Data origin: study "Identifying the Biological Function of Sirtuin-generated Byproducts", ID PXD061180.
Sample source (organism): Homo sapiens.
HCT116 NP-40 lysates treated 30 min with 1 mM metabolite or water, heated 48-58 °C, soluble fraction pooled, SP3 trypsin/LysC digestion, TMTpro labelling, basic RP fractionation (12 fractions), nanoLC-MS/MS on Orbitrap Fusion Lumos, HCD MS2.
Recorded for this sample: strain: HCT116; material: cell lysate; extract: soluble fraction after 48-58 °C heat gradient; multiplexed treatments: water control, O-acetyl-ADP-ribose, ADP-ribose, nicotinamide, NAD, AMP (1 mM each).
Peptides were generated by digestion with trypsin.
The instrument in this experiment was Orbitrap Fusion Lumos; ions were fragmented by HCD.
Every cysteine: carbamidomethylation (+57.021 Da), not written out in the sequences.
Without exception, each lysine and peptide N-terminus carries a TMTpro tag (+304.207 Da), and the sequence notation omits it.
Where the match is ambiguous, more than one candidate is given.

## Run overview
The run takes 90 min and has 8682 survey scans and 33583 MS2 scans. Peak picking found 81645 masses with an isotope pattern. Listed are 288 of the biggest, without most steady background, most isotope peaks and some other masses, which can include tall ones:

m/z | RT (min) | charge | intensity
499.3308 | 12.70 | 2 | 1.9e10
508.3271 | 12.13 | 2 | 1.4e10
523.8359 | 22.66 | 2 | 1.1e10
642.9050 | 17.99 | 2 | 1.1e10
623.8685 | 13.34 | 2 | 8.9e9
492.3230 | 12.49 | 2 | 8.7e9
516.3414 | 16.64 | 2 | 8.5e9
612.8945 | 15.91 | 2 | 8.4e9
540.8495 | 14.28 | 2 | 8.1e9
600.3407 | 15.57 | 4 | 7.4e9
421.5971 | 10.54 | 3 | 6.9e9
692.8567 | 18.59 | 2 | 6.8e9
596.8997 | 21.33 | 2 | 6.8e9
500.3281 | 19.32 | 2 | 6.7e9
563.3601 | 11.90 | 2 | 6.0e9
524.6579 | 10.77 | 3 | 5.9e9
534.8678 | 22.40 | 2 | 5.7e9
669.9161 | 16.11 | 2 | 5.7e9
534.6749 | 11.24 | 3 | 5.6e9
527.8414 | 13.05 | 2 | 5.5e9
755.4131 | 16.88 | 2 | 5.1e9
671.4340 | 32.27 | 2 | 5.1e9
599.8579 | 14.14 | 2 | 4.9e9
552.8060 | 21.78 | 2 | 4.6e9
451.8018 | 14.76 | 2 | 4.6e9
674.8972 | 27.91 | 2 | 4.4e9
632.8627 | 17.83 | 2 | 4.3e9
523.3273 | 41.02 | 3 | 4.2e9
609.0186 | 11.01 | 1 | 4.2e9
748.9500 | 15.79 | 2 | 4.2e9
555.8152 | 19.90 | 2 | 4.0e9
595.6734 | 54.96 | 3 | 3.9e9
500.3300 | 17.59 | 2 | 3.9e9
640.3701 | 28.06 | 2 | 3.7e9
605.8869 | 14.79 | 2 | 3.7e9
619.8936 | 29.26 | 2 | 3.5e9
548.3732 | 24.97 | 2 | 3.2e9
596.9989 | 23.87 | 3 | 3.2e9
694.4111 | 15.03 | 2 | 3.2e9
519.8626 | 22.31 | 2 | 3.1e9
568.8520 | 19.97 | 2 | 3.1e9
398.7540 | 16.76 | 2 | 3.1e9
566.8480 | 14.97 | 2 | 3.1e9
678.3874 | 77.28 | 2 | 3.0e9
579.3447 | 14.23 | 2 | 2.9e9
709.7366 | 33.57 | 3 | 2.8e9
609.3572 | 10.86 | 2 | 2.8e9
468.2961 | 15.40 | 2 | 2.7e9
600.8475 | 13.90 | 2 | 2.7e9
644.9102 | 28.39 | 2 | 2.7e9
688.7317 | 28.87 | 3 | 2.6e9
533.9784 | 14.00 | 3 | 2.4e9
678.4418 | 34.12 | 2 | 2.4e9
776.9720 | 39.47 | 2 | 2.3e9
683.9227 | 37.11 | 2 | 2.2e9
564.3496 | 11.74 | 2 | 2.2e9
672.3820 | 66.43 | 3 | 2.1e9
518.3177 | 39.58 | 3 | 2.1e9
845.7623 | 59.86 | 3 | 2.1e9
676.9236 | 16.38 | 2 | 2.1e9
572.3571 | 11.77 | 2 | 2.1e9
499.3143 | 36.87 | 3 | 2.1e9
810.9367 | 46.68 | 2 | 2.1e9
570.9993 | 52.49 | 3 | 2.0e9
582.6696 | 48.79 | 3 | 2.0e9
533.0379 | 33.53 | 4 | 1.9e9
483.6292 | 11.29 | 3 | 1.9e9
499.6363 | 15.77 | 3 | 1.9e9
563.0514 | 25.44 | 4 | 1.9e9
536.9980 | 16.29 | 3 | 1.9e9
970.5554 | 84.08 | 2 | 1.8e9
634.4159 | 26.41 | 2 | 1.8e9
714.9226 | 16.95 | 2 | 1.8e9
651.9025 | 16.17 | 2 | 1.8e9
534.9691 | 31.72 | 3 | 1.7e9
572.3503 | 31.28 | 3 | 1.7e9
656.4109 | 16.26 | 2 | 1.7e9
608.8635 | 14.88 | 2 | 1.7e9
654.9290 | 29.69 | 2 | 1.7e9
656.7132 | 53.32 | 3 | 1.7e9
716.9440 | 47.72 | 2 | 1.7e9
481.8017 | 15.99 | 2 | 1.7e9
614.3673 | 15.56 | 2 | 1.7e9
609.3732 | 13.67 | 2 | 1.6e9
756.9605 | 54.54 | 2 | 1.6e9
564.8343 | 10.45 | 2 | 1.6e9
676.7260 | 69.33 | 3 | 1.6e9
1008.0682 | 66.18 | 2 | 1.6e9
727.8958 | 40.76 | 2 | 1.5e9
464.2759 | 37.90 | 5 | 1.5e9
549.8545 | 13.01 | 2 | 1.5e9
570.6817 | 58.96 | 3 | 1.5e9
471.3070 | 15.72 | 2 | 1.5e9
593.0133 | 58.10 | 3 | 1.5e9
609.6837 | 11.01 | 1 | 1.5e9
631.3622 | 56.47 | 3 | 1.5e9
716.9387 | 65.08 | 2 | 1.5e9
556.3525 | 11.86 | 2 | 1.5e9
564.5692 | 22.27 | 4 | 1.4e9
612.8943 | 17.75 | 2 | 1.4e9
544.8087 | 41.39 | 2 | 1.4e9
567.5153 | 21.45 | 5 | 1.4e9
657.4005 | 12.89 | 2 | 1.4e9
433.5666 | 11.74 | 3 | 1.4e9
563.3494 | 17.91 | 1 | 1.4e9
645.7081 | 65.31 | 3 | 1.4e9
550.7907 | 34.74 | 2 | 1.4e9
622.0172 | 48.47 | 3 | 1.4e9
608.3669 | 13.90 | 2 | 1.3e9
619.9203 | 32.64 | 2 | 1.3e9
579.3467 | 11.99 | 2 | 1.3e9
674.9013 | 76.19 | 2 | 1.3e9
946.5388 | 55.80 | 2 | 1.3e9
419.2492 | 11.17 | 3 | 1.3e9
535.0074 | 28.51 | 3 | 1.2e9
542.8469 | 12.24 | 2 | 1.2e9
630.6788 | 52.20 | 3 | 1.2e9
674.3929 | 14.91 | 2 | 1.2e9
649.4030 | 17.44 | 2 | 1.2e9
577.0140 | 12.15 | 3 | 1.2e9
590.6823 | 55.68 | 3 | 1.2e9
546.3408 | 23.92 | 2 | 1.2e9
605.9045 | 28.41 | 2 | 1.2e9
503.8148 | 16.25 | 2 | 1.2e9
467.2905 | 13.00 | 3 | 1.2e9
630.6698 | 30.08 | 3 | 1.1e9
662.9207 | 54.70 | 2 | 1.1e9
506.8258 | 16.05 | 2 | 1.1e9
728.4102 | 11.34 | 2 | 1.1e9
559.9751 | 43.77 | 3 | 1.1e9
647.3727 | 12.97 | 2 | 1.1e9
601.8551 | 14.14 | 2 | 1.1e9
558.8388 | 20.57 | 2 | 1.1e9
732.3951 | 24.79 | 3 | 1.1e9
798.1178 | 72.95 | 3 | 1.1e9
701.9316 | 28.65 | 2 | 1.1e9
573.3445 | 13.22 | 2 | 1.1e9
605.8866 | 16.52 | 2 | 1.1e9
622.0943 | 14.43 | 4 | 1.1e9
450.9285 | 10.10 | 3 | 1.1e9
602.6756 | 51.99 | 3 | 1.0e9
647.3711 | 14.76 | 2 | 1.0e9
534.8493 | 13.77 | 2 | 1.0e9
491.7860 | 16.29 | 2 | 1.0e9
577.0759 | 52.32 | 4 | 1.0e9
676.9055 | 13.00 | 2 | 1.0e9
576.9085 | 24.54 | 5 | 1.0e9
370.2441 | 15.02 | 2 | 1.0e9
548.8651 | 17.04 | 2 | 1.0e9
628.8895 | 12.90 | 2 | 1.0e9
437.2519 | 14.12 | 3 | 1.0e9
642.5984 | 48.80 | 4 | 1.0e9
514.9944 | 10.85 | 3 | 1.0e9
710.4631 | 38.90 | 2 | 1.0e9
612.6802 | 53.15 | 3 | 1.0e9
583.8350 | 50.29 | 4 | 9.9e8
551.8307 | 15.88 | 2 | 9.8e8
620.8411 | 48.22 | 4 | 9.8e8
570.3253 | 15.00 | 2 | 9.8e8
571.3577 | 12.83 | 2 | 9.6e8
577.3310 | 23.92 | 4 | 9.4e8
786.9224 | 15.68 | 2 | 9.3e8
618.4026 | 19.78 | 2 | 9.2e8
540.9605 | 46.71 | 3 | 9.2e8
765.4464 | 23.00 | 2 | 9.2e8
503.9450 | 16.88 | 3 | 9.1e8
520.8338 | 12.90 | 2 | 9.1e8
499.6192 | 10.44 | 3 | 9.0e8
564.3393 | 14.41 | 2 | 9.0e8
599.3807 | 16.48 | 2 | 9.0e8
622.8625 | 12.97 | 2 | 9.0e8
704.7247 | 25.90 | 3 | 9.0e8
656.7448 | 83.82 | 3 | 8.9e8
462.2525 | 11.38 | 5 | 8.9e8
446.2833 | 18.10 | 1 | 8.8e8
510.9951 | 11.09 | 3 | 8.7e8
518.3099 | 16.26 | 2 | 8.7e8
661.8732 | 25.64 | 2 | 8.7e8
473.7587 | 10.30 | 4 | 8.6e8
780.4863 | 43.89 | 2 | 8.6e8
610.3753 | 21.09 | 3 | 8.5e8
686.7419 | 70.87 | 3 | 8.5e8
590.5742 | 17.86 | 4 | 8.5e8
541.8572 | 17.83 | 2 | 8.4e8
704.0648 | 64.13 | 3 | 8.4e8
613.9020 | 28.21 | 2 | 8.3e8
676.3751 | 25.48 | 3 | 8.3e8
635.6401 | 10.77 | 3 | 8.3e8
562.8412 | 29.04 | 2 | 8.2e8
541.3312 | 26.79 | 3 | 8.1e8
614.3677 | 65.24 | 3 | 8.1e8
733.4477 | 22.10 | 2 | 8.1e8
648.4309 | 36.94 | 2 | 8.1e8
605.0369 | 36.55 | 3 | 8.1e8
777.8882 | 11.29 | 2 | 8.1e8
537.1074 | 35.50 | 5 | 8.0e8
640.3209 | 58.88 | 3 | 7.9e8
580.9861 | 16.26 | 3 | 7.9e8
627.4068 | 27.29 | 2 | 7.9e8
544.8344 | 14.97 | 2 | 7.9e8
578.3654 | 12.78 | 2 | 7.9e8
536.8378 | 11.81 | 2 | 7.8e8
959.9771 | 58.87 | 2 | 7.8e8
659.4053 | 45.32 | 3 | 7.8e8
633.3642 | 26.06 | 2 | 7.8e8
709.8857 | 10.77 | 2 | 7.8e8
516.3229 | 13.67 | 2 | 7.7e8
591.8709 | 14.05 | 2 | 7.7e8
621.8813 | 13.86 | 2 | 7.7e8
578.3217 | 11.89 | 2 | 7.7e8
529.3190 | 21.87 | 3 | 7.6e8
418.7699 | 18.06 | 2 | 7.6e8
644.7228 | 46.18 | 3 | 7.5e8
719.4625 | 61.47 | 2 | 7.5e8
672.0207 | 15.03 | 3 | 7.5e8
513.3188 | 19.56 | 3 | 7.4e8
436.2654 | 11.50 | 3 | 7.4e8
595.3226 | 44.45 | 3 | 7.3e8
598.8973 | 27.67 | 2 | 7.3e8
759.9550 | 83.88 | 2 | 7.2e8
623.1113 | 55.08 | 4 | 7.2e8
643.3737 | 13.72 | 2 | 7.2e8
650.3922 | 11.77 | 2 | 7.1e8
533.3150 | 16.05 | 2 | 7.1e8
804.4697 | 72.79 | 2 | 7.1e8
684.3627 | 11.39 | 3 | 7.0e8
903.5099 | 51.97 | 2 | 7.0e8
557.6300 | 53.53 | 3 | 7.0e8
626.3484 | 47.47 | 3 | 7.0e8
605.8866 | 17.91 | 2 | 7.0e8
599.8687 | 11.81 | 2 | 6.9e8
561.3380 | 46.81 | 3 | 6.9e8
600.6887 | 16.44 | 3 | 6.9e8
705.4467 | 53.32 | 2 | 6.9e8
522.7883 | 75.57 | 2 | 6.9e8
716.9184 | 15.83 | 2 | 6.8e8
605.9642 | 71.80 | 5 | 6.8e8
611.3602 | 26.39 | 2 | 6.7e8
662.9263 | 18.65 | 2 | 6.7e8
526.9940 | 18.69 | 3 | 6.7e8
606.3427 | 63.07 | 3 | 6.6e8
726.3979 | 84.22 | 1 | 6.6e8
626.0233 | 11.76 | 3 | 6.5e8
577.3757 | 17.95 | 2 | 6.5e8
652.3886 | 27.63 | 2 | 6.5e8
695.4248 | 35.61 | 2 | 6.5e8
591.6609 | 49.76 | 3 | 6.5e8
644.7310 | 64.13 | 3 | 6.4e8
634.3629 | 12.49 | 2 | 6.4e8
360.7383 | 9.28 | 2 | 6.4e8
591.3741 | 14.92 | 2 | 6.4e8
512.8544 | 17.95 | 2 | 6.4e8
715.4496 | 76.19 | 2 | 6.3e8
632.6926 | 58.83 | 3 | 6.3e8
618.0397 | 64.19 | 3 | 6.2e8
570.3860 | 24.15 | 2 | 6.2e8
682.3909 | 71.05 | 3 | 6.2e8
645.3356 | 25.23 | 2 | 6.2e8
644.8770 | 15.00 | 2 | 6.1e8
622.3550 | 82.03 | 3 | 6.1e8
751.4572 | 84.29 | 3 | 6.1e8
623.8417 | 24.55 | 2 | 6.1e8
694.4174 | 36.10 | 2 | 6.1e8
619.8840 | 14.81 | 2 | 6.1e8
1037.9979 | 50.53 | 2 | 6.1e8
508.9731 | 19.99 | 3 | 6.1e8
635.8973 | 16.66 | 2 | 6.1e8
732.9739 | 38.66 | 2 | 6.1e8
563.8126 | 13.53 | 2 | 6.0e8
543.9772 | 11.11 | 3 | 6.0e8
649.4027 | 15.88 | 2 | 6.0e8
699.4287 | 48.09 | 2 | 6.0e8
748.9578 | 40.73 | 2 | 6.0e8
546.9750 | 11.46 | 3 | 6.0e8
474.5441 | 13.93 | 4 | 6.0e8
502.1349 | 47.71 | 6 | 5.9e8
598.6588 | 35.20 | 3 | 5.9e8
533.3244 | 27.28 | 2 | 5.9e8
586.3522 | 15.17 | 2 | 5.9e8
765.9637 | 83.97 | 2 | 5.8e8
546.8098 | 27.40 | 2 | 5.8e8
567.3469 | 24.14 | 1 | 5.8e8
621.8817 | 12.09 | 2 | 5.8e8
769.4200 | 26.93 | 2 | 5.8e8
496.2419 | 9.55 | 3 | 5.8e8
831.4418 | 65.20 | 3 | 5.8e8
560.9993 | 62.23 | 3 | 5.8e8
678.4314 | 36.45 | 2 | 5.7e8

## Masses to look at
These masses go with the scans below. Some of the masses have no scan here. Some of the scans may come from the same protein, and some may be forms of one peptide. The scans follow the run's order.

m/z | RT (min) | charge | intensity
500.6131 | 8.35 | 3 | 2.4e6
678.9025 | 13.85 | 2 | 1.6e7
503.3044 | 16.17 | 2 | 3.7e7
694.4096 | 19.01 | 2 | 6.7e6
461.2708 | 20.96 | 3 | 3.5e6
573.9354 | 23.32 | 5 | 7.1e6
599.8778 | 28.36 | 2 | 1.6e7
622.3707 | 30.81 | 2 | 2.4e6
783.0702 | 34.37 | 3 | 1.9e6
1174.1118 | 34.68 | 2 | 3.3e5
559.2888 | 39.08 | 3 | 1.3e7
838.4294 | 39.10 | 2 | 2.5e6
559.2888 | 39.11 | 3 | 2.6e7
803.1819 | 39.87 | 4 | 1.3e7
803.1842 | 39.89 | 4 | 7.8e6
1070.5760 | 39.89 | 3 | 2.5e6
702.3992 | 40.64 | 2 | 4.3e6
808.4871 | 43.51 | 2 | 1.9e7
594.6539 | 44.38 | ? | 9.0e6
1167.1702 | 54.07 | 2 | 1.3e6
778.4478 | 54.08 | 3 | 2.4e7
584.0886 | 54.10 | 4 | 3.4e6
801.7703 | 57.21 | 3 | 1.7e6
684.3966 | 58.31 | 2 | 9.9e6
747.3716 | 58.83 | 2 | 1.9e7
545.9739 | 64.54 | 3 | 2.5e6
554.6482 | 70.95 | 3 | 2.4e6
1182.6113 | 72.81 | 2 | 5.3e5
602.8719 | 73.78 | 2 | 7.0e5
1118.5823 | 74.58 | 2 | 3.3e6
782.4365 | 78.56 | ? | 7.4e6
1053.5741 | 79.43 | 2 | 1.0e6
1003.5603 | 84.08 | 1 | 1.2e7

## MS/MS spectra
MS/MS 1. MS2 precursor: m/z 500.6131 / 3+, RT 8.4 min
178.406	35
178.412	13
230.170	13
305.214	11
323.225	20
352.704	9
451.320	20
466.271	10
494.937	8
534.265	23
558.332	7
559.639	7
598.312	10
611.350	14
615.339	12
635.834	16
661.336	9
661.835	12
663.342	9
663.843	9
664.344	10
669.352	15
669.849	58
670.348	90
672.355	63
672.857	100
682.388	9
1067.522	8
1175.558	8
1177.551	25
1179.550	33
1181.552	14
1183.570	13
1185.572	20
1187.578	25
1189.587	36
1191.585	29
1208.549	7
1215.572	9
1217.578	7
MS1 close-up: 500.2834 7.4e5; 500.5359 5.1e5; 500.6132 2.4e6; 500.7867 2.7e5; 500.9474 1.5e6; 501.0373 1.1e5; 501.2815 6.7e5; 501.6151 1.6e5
Assignment: RNENACK (good, 90%)
Source protein: Aspartyl/asparaginyl beta-hydroxylase (ASPH, Q12797)
Assigned peaks:
m/z 305.214: whole tag
m/z 352.704: b3^2
m/z 451.320: y1
m/z 494.937: parent-NH3^3
m/z 558.332: b2-NH3
m/z 611.350: y2
m/z 682.388: y3

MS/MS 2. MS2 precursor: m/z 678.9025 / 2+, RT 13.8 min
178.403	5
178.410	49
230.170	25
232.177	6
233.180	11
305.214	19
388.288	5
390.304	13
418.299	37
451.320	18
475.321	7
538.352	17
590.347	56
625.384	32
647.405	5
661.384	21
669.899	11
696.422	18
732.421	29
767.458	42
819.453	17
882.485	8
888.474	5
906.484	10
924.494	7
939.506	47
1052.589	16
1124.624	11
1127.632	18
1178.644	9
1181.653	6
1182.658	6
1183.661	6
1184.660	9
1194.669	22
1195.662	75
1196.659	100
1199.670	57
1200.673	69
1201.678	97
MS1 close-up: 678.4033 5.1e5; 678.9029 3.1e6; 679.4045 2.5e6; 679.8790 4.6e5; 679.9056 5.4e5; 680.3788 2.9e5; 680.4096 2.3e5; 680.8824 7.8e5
Assignment: LGDAASSK (firm, 99%)
Source protein: Coiled-coil domain-containing protein 85C (CCDC85C, A6NKD9)
Assigned peaks:
m/z 305.214: whole tag
m/z 390.304: a1
m/z 418.299: b1
m/z 451.320: y1
m/z 475.321: b2
m/z 538.352: y2
m/z 590.347: b3
m/z 625.384: y3
m/z 661.384: b4
m/z 669.899: parent-H2O^2
m/z 696.422: y4
m/z 732.421: b5
m/z 767.458: y5
m/z 819.453: b6
m/z 882.485: y6
m/z 888.474: b7-H2O
m/z 906.484: b7
m/z 939.506: y7

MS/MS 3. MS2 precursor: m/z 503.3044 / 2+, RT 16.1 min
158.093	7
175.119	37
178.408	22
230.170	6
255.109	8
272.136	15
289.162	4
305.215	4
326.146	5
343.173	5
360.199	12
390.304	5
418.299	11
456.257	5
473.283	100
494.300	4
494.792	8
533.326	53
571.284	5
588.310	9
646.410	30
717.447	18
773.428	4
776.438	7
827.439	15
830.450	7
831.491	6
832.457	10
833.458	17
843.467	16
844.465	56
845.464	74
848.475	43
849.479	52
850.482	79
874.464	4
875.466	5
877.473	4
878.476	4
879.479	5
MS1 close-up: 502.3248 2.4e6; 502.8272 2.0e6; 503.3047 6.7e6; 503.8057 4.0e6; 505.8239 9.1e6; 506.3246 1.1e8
Assignment: IDIAGGR (tentative, 60%) / IDAIGGR (speculative, 15%)
The order of two neighbouring residues is in doubt.
Assigned peaks, assuming the first:
m/z 158.093: y1-NH3
m/z 175.119: y1
m/z 272.136: y3-NH3
m/z 289.162: y3
m/z 305.215: whole tag
m/z 343.173: y4-NH3
m/z 360.199: y4
m/z 390.304: a1
m/z 418.299: b1
m/z 456.257: y5-NH3
m/z 473.283: y5
m/z 494.300: parent-H2O^2
m/z 494.792: parent-NH3^2
m/z 533.326: b2
m/z 571.284: y6-NH3
m/z 588.310: y6
m/z 646.410: b3
m/z 717.447: b4
m/z 831.491: b6

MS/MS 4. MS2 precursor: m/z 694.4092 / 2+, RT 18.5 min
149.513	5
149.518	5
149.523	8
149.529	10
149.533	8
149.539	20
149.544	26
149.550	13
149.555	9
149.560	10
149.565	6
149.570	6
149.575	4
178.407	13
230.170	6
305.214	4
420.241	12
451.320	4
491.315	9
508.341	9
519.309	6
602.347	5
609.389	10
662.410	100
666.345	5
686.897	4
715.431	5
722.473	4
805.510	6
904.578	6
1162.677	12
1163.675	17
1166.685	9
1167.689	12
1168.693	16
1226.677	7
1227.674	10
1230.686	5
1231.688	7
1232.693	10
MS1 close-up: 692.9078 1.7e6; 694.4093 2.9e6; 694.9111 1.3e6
Assignment: DVM(ox)ITGK (good, 90%)
Source protein: Plexin-B2 (PLXNB2, O15031)
Assigned peaks:
m/z 305.214: whole tag
m/z 420.241: b1
m/z 451.320: y1
m/z 491.315: a2
m/z 508.341: y2
m/z 519.309: b2
m/z 602.347: b3-CH4SO
m/z 609.389: y3
m/z 662.410: parent-CH4SO^2
m/z 666.345: b3
m/z 715.431: b4-CH4SO
m/z 722.473: y4
m/z 805.510: y5-CH4SO
m/z 904.578: y6-CH4SO

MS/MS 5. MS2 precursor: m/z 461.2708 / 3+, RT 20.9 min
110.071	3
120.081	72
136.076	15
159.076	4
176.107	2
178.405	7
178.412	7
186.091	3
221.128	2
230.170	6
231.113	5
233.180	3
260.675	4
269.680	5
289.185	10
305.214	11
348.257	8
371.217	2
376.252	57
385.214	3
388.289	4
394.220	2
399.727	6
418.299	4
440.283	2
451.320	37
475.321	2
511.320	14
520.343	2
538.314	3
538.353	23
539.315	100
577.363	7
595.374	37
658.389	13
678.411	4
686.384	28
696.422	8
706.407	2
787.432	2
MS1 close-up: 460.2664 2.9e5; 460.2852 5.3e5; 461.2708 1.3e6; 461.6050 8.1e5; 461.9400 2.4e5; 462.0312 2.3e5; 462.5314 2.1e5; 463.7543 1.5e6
Assignment: AYFTGSK (firm, 99%)
Source protein: Thioredoxin domain-containing protein 17 (TXNDC17, Q9BRA2)
Assigned peaks:
m/z 120.081: immonium F
m/z 136.076: immonium Y
m/z 159.076: int. TG
m/z 260.675: y2-H2O^2
m/z 269.680: y2^2
m/z 289.185: y3-H2O^2
m/z 305.214: whole tag
m/z 348.257: a1
m/z 376.252: b1
m/z 451.320: y1
m/z 511.320: a2
m/z 520.343: y2-H2O
m/z 538.353: y2
m/z 539.315: b2
m/z 577.363: y3-H2O
m/z 595.374: y3
m/z 658.389: a3
m/z 678.411: y4-H2O
m/z 686.384: b3
m/z 696.422: y4
m/z 787.432: b4

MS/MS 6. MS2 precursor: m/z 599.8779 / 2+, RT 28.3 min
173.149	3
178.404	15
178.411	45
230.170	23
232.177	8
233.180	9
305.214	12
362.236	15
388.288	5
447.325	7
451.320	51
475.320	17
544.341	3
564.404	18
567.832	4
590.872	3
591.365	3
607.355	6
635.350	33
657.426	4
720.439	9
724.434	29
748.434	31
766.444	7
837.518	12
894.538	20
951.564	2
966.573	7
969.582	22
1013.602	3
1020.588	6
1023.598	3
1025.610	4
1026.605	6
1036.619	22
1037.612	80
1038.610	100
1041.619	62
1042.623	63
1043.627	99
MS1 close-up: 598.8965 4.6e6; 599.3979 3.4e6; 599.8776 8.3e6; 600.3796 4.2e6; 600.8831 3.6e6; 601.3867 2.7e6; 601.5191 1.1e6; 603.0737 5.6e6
Assignment: none found

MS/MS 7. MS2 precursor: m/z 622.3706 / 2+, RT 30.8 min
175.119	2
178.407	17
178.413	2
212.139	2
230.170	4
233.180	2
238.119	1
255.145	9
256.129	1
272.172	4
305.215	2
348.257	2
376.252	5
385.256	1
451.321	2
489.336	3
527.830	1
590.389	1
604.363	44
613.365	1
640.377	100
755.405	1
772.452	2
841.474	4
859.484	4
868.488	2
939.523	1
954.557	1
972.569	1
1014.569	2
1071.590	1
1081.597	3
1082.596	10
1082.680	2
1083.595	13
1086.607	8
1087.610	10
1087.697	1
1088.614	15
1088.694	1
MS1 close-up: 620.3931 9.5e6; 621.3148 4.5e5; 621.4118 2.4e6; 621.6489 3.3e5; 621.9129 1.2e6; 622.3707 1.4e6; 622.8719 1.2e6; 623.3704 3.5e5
Assignment: ALDPASLPR (firm, 99%)
Source protein: Protein THEMIS2 (THEMIS2, Q5TEJ8)
Assigned peaks:
m/z 175.119: y1
m/z 238.119: int. PAS-H2O
m/z 255.145: y2-NH3
m/z 256.129: int. PAS
m/z 272.172: y2
m/z 305.215: whole tag
m/z 348.257: a1
m/z 376.252: b1
m/z 385.256: y3
m/z 489.336: b2
m/z 604.363: b3
m/z 613.365: parent-H2O^2
m/z 640.377: y6
m/z 755.405: y7
m/z 772.452: b5
m/z 841.474: b6-H2O
m/z 859.484: b6
m/z 868.488: y8
m/z 954.557: b7-H2O
m/z 972.569: b7

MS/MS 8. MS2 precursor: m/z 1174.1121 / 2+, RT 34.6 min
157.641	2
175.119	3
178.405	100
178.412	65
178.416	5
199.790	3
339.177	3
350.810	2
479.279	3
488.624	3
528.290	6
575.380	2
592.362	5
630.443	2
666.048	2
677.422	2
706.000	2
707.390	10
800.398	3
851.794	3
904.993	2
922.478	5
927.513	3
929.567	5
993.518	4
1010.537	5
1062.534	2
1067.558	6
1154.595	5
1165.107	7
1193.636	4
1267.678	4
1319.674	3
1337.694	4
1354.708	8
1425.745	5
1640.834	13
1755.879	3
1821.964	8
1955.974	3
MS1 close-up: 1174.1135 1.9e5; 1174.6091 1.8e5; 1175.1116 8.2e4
Assignment: SSIDSQASLSGPLSGGAPGAGAR (firm, 99%)
Source protein: Coiled-coil domain-containing protein 85C (CCDC85C, A6NKD9)
Assigned peaks:
m/z 175.119: y1
m/z 479.279: b2
m/z 528.290: y6
m/z 592.362: b3
m/z 707.390: b4
m/z 800.398: y10
m/z 922.478: b6
m/z 993.518: b7
m/z 1010.537: y12
m/z 1062.534: b8-H2O
m/z 1067.558: y13
m/z 1154.595: y14
m/z 1165.107: parent-H2O^2
m/z 1193.636: b9
m/z 1267.678: y15
m/z 1319.674: b11-H2O
m/z 1337.694: b11
m/z 1354.708: y16
m/z 1425.745: y17
m/z 1640.834: y19
m/z 1955.974: y22

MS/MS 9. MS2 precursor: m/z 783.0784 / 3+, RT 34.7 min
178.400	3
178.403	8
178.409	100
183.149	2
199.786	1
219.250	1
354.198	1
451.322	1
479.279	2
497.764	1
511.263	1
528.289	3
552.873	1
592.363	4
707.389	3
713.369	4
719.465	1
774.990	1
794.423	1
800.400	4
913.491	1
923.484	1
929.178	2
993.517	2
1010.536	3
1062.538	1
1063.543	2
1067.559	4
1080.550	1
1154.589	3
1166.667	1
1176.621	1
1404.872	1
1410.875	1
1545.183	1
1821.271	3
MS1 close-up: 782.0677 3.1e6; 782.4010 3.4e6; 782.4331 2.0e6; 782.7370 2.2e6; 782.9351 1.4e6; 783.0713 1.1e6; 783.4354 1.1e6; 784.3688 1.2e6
Same neutral mass as scan 8, in a different charge state and at about the same time. Recurring here: scan 8's b3, b4, b7, y6, y10, y12, y13 and y14.
Assignment: SSIDSQASLSGPLSGGAPGAGAR (firm, 99%)
Source protein: Coiled-coil domain-containing protein 85C (CCDC85C, A6NKD9)
Assigned peaks:
m/z 479.279: b2
m/z 511.263: y6-NH3
m/z 528.289: y6
m/z 592.363: b3
m/z 707.389: b4
m/z 713.369: y9
m/z 794.423: b5
m/z 800.400: y10
m/z 913.491: y11
m/z 993.517: b7
m/z 1010.536: y12
m/z 1062.538: b8-H2O
m/z 1063.543: b8-H2O isotope
m/z 1067.559: y13
m/z 1080.550: b8
m/z 1154.589: y14

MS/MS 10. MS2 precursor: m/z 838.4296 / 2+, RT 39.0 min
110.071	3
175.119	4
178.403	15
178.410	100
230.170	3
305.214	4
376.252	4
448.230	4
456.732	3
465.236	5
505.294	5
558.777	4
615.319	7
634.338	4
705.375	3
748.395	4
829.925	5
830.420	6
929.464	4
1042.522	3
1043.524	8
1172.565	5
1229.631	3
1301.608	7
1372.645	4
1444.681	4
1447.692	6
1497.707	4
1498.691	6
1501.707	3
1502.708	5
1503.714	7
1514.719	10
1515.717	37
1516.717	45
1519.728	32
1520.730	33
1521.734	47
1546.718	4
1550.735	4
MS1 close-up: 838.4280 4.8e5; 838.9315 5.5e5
Assignment: AEEASHWLWSR (good, 90%)
Source protein: Plexin-B2 (PLXNB2, O15031)
Assigned peaks:
m/z 110.071: immonium H
m/z 175.119: y1
m/z 305.214: whole tag
m/z 376.252: b1
m/z 448.230: y3
m/z 465.236: b6^2
m/z 505.294: b2
m/z 634.338: b3
m/z 705.375: b4
m/z 929.464: b6
m/z 1042.522: y8

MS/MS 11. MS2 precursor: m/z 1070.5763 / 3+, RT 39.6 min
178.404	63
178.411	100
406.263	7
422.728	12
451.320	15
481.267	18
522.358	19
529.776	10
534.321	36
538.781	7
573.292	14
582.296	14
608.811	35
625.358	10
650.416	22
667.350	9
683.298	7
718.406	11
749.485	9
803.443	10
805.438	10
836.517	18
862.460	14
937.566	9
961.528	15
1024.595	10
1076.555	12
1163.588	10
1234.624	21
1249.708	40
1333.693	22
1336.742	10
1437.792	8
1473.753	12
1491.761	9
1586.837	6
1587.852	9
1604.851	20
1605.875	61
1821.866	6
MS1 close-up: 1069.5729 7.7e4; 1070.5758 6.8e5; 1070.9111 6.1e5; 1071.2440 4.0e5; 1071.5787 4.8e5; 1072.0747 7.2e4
Assignment: TQPSSGVDSAVGTLPATSPQSTSVQAK (firm, 99%)
Source protein: Treacle protein (TCOF1, Q13428)
Assigned peaks:
m/z 406.263: b1
m/z 451.320: y1
m/z 522.358: y2
m/z 534.321: b2
m/z 625.358: y9^2
m/z 650.416: y3
m/z 718.406: b4
m/z 749.485: y4
m/z 803.443: y13^2
m/z 805.438: b5
m/z 836.517: y5
m/z 862.460: b6
m/z 937.566: y6
m/z 961.528: b7
m/z 1024.595: y7
m/z 1076.555: b8
m/z 1163.588: b9
m/z 1234.624: b10
m/z 1249.708: y9
m/z 1333.693: b11
m/z 1336.742: y10
m/z 1437.792: y11
m/z 1473.753: b13-H2O
m/z 1491.761: b13
m/z 1586.837: b14-H2O
m/z 1587.852: b14-H2O isotope
m/z 1604.851: b14
m/z 1605.875: y13

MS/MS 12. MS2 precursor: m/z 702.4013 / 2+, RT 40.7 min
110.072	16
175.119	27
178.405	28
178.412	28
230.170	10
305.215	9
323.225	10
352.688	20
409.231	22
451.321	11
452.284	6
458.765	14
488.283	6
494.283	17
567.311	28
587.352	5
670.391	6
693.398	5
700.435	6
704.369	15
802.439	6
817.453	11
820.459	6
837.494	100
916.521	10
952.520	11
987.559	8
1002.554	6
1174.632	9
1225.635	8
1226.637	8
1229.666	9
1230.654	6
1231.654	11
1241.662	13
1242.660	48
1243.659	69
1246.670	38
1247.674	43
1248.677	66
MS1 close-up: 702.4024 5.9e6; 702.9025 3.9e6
Assignment: FDHLVAIER (firm, 99%)
Source protein: D-glutamate cyclase, mitochondrial (DGLUCY, Q7Z3D6)
Assigned peaks:
m/z 110.072: immonium H
m/z 175.119: y1
m/z 305.215: whole tag
m/z 409.231: b4^2
m/z 452.284: b1
m/z 458.765: b5^2
m/z 488.283: y4
m/z 494.283: b6^2
m/z 567.311: b2
m/z 587.352: y5
m/z 693.398: parent-H2O^2
m/z 700.435: y6
m/z 704.369: b3
m/z 817.453: b4
m/z 837.494: y7
m/z 916.521: b5
m/z 952.520: y8
m/z 987.559: b6

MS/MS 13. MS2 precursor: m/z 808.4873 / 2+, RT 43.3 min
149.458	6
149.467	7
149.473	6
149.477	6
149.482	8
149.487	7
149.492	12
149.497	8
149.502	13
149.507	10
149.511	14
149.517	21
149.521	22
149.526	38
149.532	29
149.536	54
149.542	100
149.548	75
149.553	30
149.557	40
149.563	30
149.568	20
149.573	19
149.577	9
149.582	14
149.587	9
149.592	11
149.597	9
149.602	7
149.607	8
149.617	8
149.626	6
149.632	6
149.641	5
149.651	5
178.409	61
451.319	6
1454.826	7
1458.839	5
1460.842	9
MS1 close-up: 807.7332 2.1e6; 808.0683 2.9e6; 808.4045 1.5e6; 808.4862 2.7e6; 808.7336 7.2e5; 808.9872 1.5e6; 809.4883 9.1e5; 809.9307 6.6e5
Assignment: SLYNVNGLK (tentative, 60%)
Source protein: Aspartyl/asparaginyl beta-hydroxylase (ASPH, Q12797), if the peptide is right
Assigned peaks:
m/z 451.319: y1

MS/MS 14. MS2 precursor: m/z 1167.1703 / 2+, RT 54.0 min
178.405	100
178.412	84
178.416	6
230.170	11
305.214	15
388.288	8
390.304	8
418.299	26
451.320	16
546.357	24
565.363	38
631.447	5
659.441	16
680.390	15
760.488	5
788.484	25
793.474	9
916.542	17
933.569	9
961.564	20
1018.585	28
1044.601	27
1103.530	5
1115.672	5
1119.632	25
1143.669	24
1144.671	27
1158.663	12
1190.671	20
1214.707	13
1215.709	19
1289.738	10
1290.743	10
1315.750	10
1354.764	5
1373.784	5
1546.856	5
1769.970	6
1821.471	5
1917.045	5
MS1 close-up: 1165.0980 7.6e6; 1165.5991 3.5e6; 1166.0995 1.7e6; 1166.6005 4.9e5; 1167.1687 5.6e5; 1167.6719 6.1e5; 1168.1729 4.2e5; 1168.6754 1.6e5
Assignment: LQLEQQVATGPALDNK (firm, 99%)
Source protein: Plexin-B2 (PLXNB2, O15031)
Assigned peaks:
m/z 305.214: whole tag
m/z 390.304: a1
m/z 418.299: b1
m/z 451.320: y1
m/z 546.357: b2
m/z 565.363: y2
m/z 631.447: a3
m/z 659.441: b3
m/z 680.390: y3
m/z 760.488: a4
m/z 788.484: b4
m/z 793.474: y4
m/z 916.542: b5
m/z 961.564: y6
m/z 1018.585: y7
m/z 1044.601: b6
m/z 1115.672: a7
m/z 1119.632: y8
m/z 1143.669: b7
m/z 1144.671: b7 isotope
m/z 1158.663: parent-NH3^2
m/z 1190.671: y9
m/z 1214.707: b8
m/z 1215.709: b8 isotope
m/z 1289.738: y10
m/z 1290.743: y10 isotope
m/z 1315.750: b9
m/z 1354.764: b10-H2O
m/z 1769.970: y14-H2O

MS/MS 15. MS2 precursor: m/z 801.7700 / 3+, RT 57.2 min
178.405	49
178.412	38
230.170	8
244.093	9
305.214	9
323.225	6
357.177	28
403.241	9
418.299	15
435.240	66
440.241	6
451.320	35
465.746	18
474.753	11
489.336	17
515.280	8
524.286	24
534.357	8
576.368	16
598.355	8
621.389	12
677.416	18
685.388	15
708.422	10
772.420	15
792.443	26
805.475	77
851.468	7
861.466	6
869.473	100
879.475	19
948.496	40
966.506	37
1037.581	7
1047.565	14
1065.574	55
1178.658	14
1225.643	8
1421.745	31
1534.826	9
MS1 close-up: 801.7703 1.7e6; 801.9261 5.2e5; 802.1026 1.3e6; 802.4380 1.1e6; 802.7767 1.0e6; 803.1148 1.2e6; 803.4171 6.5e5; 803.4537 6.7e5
Assignment: LASTN(deam)SSVLGADLPSSM(ox)K (firm, 99%)
Source protein: Treacle protein (TCOF1, Q13428)
Assigned peaks:
m/z 244.093: int. GAD
m/z 305.214: whole tag
m/z 357.177: int. LGAD
m/z 403.241: y5-CH4SO^2
m/z 418.299: b1
m/z 435.240: y5^2
m/z 451.320: y1
m/z 489.336: b2
m/z 534.357: y2-CH4SO
m/z 576.368: b3
m/z 598.355: y2
m/z 621.389: y3-CH4SO
m/z 677.416: b4
m/z 685.388: y3
m/z 708.422: y4-CH4SO
m/z 772.420: y4
m/z 792.443: b5
m/z 805.475: y5-CH4SO
m/z 851.468: y5-H2O
m/z 861.466: b6-H2O
m/z 869.473: y5
m/z 879.475: b6
m/z 948.496: b7-H2O
m/z 966.506: b7
m/z 1037.581: a8
m/z 1047.565: b8-H2O
m/z 1065.574: b8
m/z 1178.658: b9
m/z 1225.643: y9
m/z 1421.745: b12
m/z 1534.826: b13

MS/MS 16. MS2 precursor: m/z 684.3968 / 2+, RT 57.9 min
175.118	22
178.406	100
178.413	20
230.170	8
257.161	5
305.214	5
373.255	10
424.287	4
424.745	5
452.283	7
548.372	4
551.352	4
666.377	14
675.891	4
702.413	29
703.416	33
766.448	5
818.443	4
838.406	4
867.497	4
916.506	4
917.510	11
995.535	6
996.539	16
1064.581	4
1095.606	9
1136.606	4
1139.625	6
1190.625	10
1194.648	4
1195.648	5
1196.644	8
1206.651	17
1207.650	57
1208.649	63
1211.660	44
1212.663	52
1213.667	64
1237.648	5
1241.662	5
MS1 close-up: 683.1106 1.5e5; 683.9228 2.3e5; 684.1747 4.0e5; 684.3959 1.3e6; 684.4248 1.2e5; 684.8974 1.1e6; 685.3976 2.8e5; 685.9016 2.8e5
Assignment: FVDVTEVVR (firm, 99%)
Source protein: Glutathione hydrolase 1 proenzyme (GGT1, P19440) (or a close relative)
Assigned peaks:
m/z 175.118: y1
m/z 257.161: y2-NH3
m/z 305.214: whole tag
m/z 373.255: y3
m/z 424.287: a1
m/z 452.283: b1
m/z 551.352: b2
m/z 666.377: b3
m/z 702.413: y6
m/z 916.506: y8
m/z 995.535: b6

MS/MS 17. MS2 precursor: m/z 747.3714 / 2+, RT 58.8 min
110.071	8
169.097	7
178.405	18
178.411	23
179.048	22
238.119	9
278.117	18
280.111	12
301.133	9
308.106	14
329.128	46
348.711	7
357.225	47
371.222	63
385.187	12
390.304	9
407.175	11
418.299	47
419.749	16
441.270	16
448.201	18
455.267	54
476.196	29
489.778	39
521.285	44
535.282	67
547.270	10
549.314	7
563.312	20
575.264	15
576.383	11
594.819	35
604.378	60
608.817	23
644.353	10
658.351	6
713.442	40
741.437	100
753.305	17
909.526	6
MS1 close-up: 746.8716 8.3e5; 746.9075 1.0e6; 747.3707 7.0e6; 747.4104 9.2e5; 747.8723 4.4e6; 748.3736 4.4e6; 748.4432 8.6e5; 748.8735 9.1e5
Assignment: LWHPACFVC (firm, 99%)
Source protein: Testin (TES, Q9UGI8)
Assigned peaks:
m/z 110.071: immonium H
m/z 169.097: int. PA
m/z 179.048: y1
m/z 278.117: y2
m/z 280.111: int. CF-CO
m/z 308.106: int. CF
m/z 329.128: int. PAC
m/z 390.304: a1
m/z 407.175: y3-H2O
m/z 418.299: b1
m/z 419.749: b4^2
m/z 455.267: b5^2
m/z 476.196: int. PACF
m/z 535.282: b6^2
m/z 575.264: int. PACFV
m/z 576.383: a2
m/z 604.378: b2
m/z 608.817: b7^2
m/z 658.351: b8^2
m/z 713.442: a3
m/z 741.437: b3
m/z 753.305: y6
m/z 909.526: b5

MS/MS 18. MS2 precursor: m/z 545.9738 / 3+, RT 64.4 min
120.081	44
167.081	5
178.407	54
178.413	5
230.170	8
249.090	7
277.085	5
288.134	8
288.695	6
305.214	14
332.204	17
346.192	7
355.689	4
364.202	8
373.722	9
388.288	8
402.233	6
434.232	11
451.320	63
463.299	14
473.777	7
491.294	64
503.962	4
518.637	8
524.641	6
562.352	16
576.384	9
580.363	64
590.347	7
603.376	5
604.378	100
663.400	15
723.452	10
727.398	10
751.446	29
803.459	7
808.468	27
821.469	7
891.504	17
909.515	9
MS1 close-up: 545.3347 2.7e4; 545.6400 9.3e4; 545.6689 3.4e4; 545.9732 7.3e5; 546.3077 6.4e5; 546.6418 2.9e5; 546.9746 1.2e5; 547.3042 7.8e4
Assignment: WLFGTM(ox)EK (firm, 99%)
Source protein: Choline kinase alpha (CHKA, P35790)
Assigned peaks:
m/z 120.081: immonium F
m/z 249.090: int. TM(ox)
m/z 277.085: int. M(ox)E
m/z 305.214: whole tag
m/z 332.204: y3-CH4SO^2
m/z 355.689: y3-NH3^2
m/z 364.202: y3^2
m/z 434.232: y5-H2O^2
m/z 451.320: y1
m/z 463.299: a1
m/z 491.294: b1
m/z 524.641: parent-CH4SO^3
m/z 562.352: y2-H2O
m/z 576.384: a2
m/z 580.363: y2
m/z 604.378: b2
m/z 663.400: y3-CH4SO
m/z 723.452: a3
m/z 727.398: y3
m/z 751.446: b3
m/z 808.468: b4
m/z 821.469: y5-CH4SO
m/z 891.504: b5-H2O
m/z 909.515: b5

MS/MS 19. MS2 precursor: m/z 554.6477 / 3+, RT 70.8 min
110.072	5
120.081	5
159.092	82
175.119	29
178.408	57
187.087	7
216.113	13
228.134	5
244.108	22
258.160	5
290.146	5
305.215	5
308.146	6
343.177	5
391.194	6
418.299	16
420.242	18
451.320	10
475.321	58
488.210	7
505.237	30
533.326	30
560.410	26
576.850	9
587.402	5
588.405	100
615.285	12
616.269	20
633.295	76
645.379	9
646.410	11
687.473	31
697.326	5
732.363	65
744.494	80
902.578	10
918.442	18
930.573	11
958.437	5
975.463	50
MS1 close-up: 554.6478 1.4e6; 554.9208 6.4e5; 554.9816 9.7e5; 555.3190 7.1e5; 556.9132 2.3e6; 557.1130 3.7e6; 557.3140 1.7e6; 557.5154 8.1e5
Assignment: LGLVGWVQNTDR (firm, 99%)
Source protein: Acylphosphatase-1 (ACYP1, P07311)
Assigned peaks:
m/z 159.092: immonium W
m/z 175.119: y1
m/z 216.113: int. GW-CO
m/z 228.134: int. VQ
m/z 244.108: int. GW
m/z 290.146: y2
m/z 305.215: whole tag
m/z 308.146: y5-H2O^2
m/z 343.177: int. VGW
m/z 391.194: y3
m/z 418.299: b1
m/z 475.321: b2
m/z 488.210: y4-NH3
m/z 505.237: y4
m/z 560.410: a3
m/z 588.405: b3
m/z 615.285: y5-H2O
m/z 616.269: y5-NH3
m/z 633.295: y5
m/z 687.473: b4
m/z 732.363: y6
m/z 744.494: b5
m/z 902.578: a6
m/z 918.442: y7
m/z 930.573: b6
m/z 958.437: y8-NH3
m/z 975.463: y8

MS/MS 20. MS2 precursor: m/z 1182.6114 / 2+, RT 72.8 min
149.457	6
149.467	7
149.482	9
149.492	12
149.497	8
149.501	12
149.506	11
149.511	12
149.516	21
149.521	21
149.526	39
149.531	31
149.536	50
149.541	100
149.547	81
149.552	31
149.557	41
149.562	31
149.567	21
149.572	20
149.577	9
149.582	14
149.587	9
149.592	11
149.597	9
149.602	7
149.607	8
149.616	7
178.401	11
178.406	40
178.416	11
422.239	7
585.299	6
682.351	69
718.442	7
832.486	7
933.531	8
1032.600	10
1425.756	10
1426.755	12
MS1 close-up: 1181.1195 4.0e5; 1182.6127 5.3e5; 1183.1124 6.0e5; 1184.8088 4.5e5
Assignment: NVSINTVTYEWAPPVQNQ (good, 85%)
Source protein: Testin (TES, Q9UGI8)
Assigned peaks:
m/z 585.299: y5
m/z 682.351: y6
m/z 718.442: b4
m/z 832.486: b5
m/z 933.531: b6
m/z 1032.600: b7
m/z 1425.756: b10
m/z 1426.755: b10 isotope

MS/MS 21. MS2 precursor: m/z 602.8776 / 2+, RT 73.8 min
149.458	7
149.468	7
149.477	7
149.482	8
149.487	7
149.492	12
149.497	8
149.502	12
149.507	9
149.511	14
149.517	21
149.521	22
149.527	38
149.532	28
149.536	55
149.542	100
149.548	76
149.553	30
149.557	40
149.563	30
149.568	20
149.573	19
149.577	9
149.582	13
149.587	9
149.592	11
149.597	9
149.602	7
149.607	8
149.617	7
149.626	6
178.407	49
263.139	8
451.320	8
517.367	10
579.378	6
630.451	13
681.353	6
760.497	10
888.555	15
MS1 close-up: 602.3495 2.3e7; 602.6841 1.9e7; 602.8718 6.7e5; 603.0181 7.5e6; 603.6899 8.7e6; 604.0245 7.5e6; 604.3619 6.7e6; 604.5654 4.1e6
Assignment: no peptide assigned

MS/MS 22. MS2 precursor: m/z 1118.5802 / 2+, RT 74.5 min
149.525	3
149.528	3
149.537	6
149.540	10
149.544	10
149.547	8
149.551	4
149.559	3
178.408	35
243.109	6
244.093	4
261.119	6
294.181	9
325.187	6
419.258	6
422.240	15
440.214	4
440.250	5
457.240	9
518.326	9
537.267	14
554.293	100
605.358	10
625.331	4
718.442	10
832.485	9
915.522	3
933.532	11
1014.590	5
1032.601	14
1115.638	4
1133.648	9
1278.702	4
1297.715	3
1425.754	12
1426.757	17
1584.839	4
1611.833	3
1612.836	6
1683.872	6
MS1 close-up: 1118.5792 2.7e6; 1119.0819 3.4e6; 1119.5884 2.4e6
Compared with scan 20, this peptide measures about 128.06 Da lighter. The peaks in common include scan 20's b4, b5, b6, b7 and b10. Shifted by that mass: scan 20's y5 to 457.240 (y4 here), y6 to 554.293 (y5 here).
Assignment: NVSINTVTYEWAPPVQN (firm, 99%)
Source protein: Testin (TES, Q9UGI8)
Assigned peaks:
m/z 243.109: y2-H2O
m/z 244.093: y2-NH3
m/z 261.119: y2
m/z 294.181: int. PPV
m/z 325.187: int. PVQ
m/z 419.258: b1
m/z 422.240: int. PPVQ
m/z 440.214: y4-NH3
m/z 457.240: y4
m/z 518.326: b2
m/z 537.267: y5-NH3
m/z 554.293: y5
m/z 605.358: b3
m/z 625.331: y6
m/z 718.442: b4
m/z 832.485: b5
m/z 915.522: b6-H2O
m/z 933.532: b6
m/z 1014.590: b7-H2O
m/z 1032.601: b7
m/z 1115.638: b8-H2O
m/z 1133.648: b8
m/z 1278.702: b9-H2O
m/z 1425.754: b10
m/z 1426.757: b10 isotope
m/z 1611.833: b11
m/z 1612.836: b11 isotope

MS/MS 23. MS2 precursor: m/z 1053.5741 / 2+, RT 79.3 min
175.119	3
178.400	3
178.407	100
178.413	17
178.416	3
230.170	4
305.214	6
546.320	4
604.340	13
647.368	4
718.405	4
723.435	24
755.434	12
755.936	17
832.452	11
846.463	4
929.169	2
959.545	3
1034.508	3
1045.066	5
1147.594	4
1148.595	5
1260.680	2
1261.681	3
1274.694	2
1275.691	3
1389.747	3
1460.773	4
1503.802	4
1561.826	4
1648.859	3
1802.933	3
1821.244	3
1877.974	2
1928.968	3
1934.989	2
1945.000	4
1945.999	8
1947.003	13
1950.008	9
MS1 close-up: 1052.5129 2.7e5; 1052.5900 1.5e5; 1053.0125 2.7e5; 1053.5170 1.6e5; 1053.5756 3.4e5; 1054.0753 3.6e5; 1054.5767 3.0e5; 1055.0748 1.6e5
Assignment: PGSTAQILSDLDLTSQR (firm, 99%)
Source protein: Plexin-B2 (PLXNB2, O15031)
Assigned peaks:
m/z 175.119: y1
m/z 305.214: whole tag
m/z 546.320: b3
m/z 604.340: y5
m/z 647.368: b4
m/z 718.405: b5
m/z 832.452: y7
m/z 846.463: b6
m/z 959.545: b7
m/z 1034.508: y9
m/z 1045.066: parent-NH3^2
m/z 1147.594: y10
m/z 1148.595: y10 isotope
m/z 1260.680: y11
m/z 1261.681: y11 isotope
m/z 1274.694: b10
m/z 1275.691: b10 isotope

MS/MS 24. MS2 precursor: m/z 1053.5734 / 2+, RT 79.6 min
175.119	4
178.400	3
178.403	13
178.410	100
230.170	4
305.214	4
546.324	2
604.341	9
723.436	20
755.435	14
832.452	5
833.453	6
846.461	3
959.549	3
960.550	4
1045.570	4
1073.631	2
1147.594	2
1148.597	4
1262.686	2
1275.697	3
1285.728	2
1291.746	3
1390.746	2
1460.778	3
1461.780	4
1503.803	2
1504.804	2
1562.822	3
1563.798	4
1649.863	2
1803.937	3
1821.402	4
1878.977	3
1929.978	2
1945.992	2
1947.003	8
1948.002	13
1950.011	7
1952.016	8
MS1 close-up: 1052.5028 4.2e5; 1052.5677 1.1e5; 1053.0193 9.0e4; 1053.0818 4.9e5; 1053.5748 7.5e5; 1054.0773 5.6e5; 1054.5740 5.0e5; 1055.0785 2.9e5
Same precursor as scan 23 and at about the same time. Recurring here: that scan's b3, b6, b7, y1, y5, y7 and y10.
Assignment: PGSTAQILSDLDLTSQR (good, 90%)
Source protein: Plexin-B2 (PLXNB2, O15031)
Assigned peaks:
m/z 175.119: y1
m/z 305.214: whole tag
m/z 546.324: b3
m/z 604.341: y5
m/z 832.452: y7
m/z 846.461: b6
m/z 959.549: b7
m/z 960.550: b7 isotope
m/z 1147.594: y10

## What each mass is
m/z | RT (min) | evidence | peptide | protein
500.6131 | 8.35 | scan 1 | RNENACK | ASPH
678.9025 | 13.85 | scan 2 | LGDAASSK | CCDC85C
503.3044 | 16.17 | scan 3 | IDIAGGR (uncertain) | -
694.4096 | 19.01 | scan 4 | DVM(ox)ITGK | PLXNB2
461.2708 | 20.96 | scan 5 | AYFTGSK | TXNDC17
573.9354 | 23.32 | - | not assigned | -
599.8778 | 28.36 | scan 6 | not assigned | -
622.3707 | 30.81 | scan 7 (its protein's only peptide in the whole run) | ALDPASLPR | THEMIS2 (rests on one peptide)
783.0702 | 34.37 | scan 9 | SSIDSQASLSGPLSGGAPGAGAR | CCDC85C
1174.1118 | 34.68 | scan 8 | SSIDSQASLSGPLSGGAPGAGAR | CCDC85C
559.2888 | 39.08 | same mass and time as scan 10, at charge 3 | AEEASHWLWSR | PLXNB2
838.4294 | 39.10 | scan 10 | AEEASHWLWSR | PLXNB2
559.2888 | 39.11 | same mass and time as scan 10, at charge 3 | AEEASHWLWSR | PLXNB2
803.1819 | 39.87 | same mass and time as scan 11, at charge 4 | TQPSSGVDSAVGTLPATSPQSTSVQAK | TCOF1
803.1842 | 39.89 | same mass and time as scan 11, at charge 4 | TQPSSGVDSAVGTLPATSPQSTSVQAK | TCOF1
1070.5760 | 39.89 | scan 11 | TQPSSGVDSAVGTLPATSPQSTSVQAK | TCOF1
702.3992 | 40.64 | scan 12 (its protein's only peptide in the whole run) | FDHLVAIER | DGLUCY (rests on one peptide)
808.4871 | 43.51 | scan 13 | SLYNVNGLK (uncertain) | ASPH, if the peptide is right
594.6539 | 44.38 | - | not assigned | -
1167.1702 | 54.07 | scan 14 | LQLEQQVATGPALDNK | PLXNB2
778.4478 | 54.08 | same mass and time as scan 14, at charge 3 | LQLEQQVATGPALDNK | PLXNB2
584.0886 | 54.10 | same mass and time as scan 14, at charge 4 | LQLEQQVATGPALDNK | PLXNB2
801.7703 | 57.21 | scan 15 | LASTN(deam)SSVLGADLPSSM(ox)K | TCOF1
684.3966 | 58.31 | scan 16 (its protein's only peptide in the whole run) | FVDVTEVVR | GGT1 (or a close relative) (rests on one peptide)
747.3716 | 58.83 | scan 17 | LWHPACFVC | TES
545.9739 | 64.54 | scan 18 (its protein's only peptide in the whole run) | WLFGTM(ox)EK | CHKA (rests on one peptide)
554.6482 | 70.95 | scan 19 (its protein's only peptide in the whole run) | LGLVGWVQNTDR | ACYP1 (rests on one peptide)
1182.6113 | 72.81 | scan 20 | NVSINTVTYEWAPPVQNQ | TES
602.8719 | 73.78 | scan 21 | not assigned | -
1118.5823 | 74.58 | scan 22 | NVSINTVTYEWAPPVQN | TES
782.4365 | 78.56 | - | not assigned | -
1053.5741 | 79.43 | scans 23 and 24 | PGSTAQILSDLDLTSQR | PLXNB2
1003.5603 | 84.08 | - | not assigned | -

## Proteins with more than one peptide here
- Scans 2, 8 and 9: 2 peptides of Coiled-coil domain-containing protein 85C (CCDC85C, A6NKD9). These scans cover residues 178-200 and 396-403 of its 419 residues.
- Scans 4, 10, 14, 23 and 24: 4 peptides of Plexin-B2 (PLXNB2, O15031). These scans cover residues 61-76, 504-514, 1295-1301 and 1519-1535 of its 1838 residues.
- Scans 11 and 15: 2 peptides of Treacle protein (TCOF1, Q13428). These scans cover residues 105-122 and 1094-1120 of its 1488 residues.
- Scans 17, 20 and 22: 3 peptides of Testin (TES, Q9UGI8). These scans cover residues 103-120 and 260-268 of its 421 residues.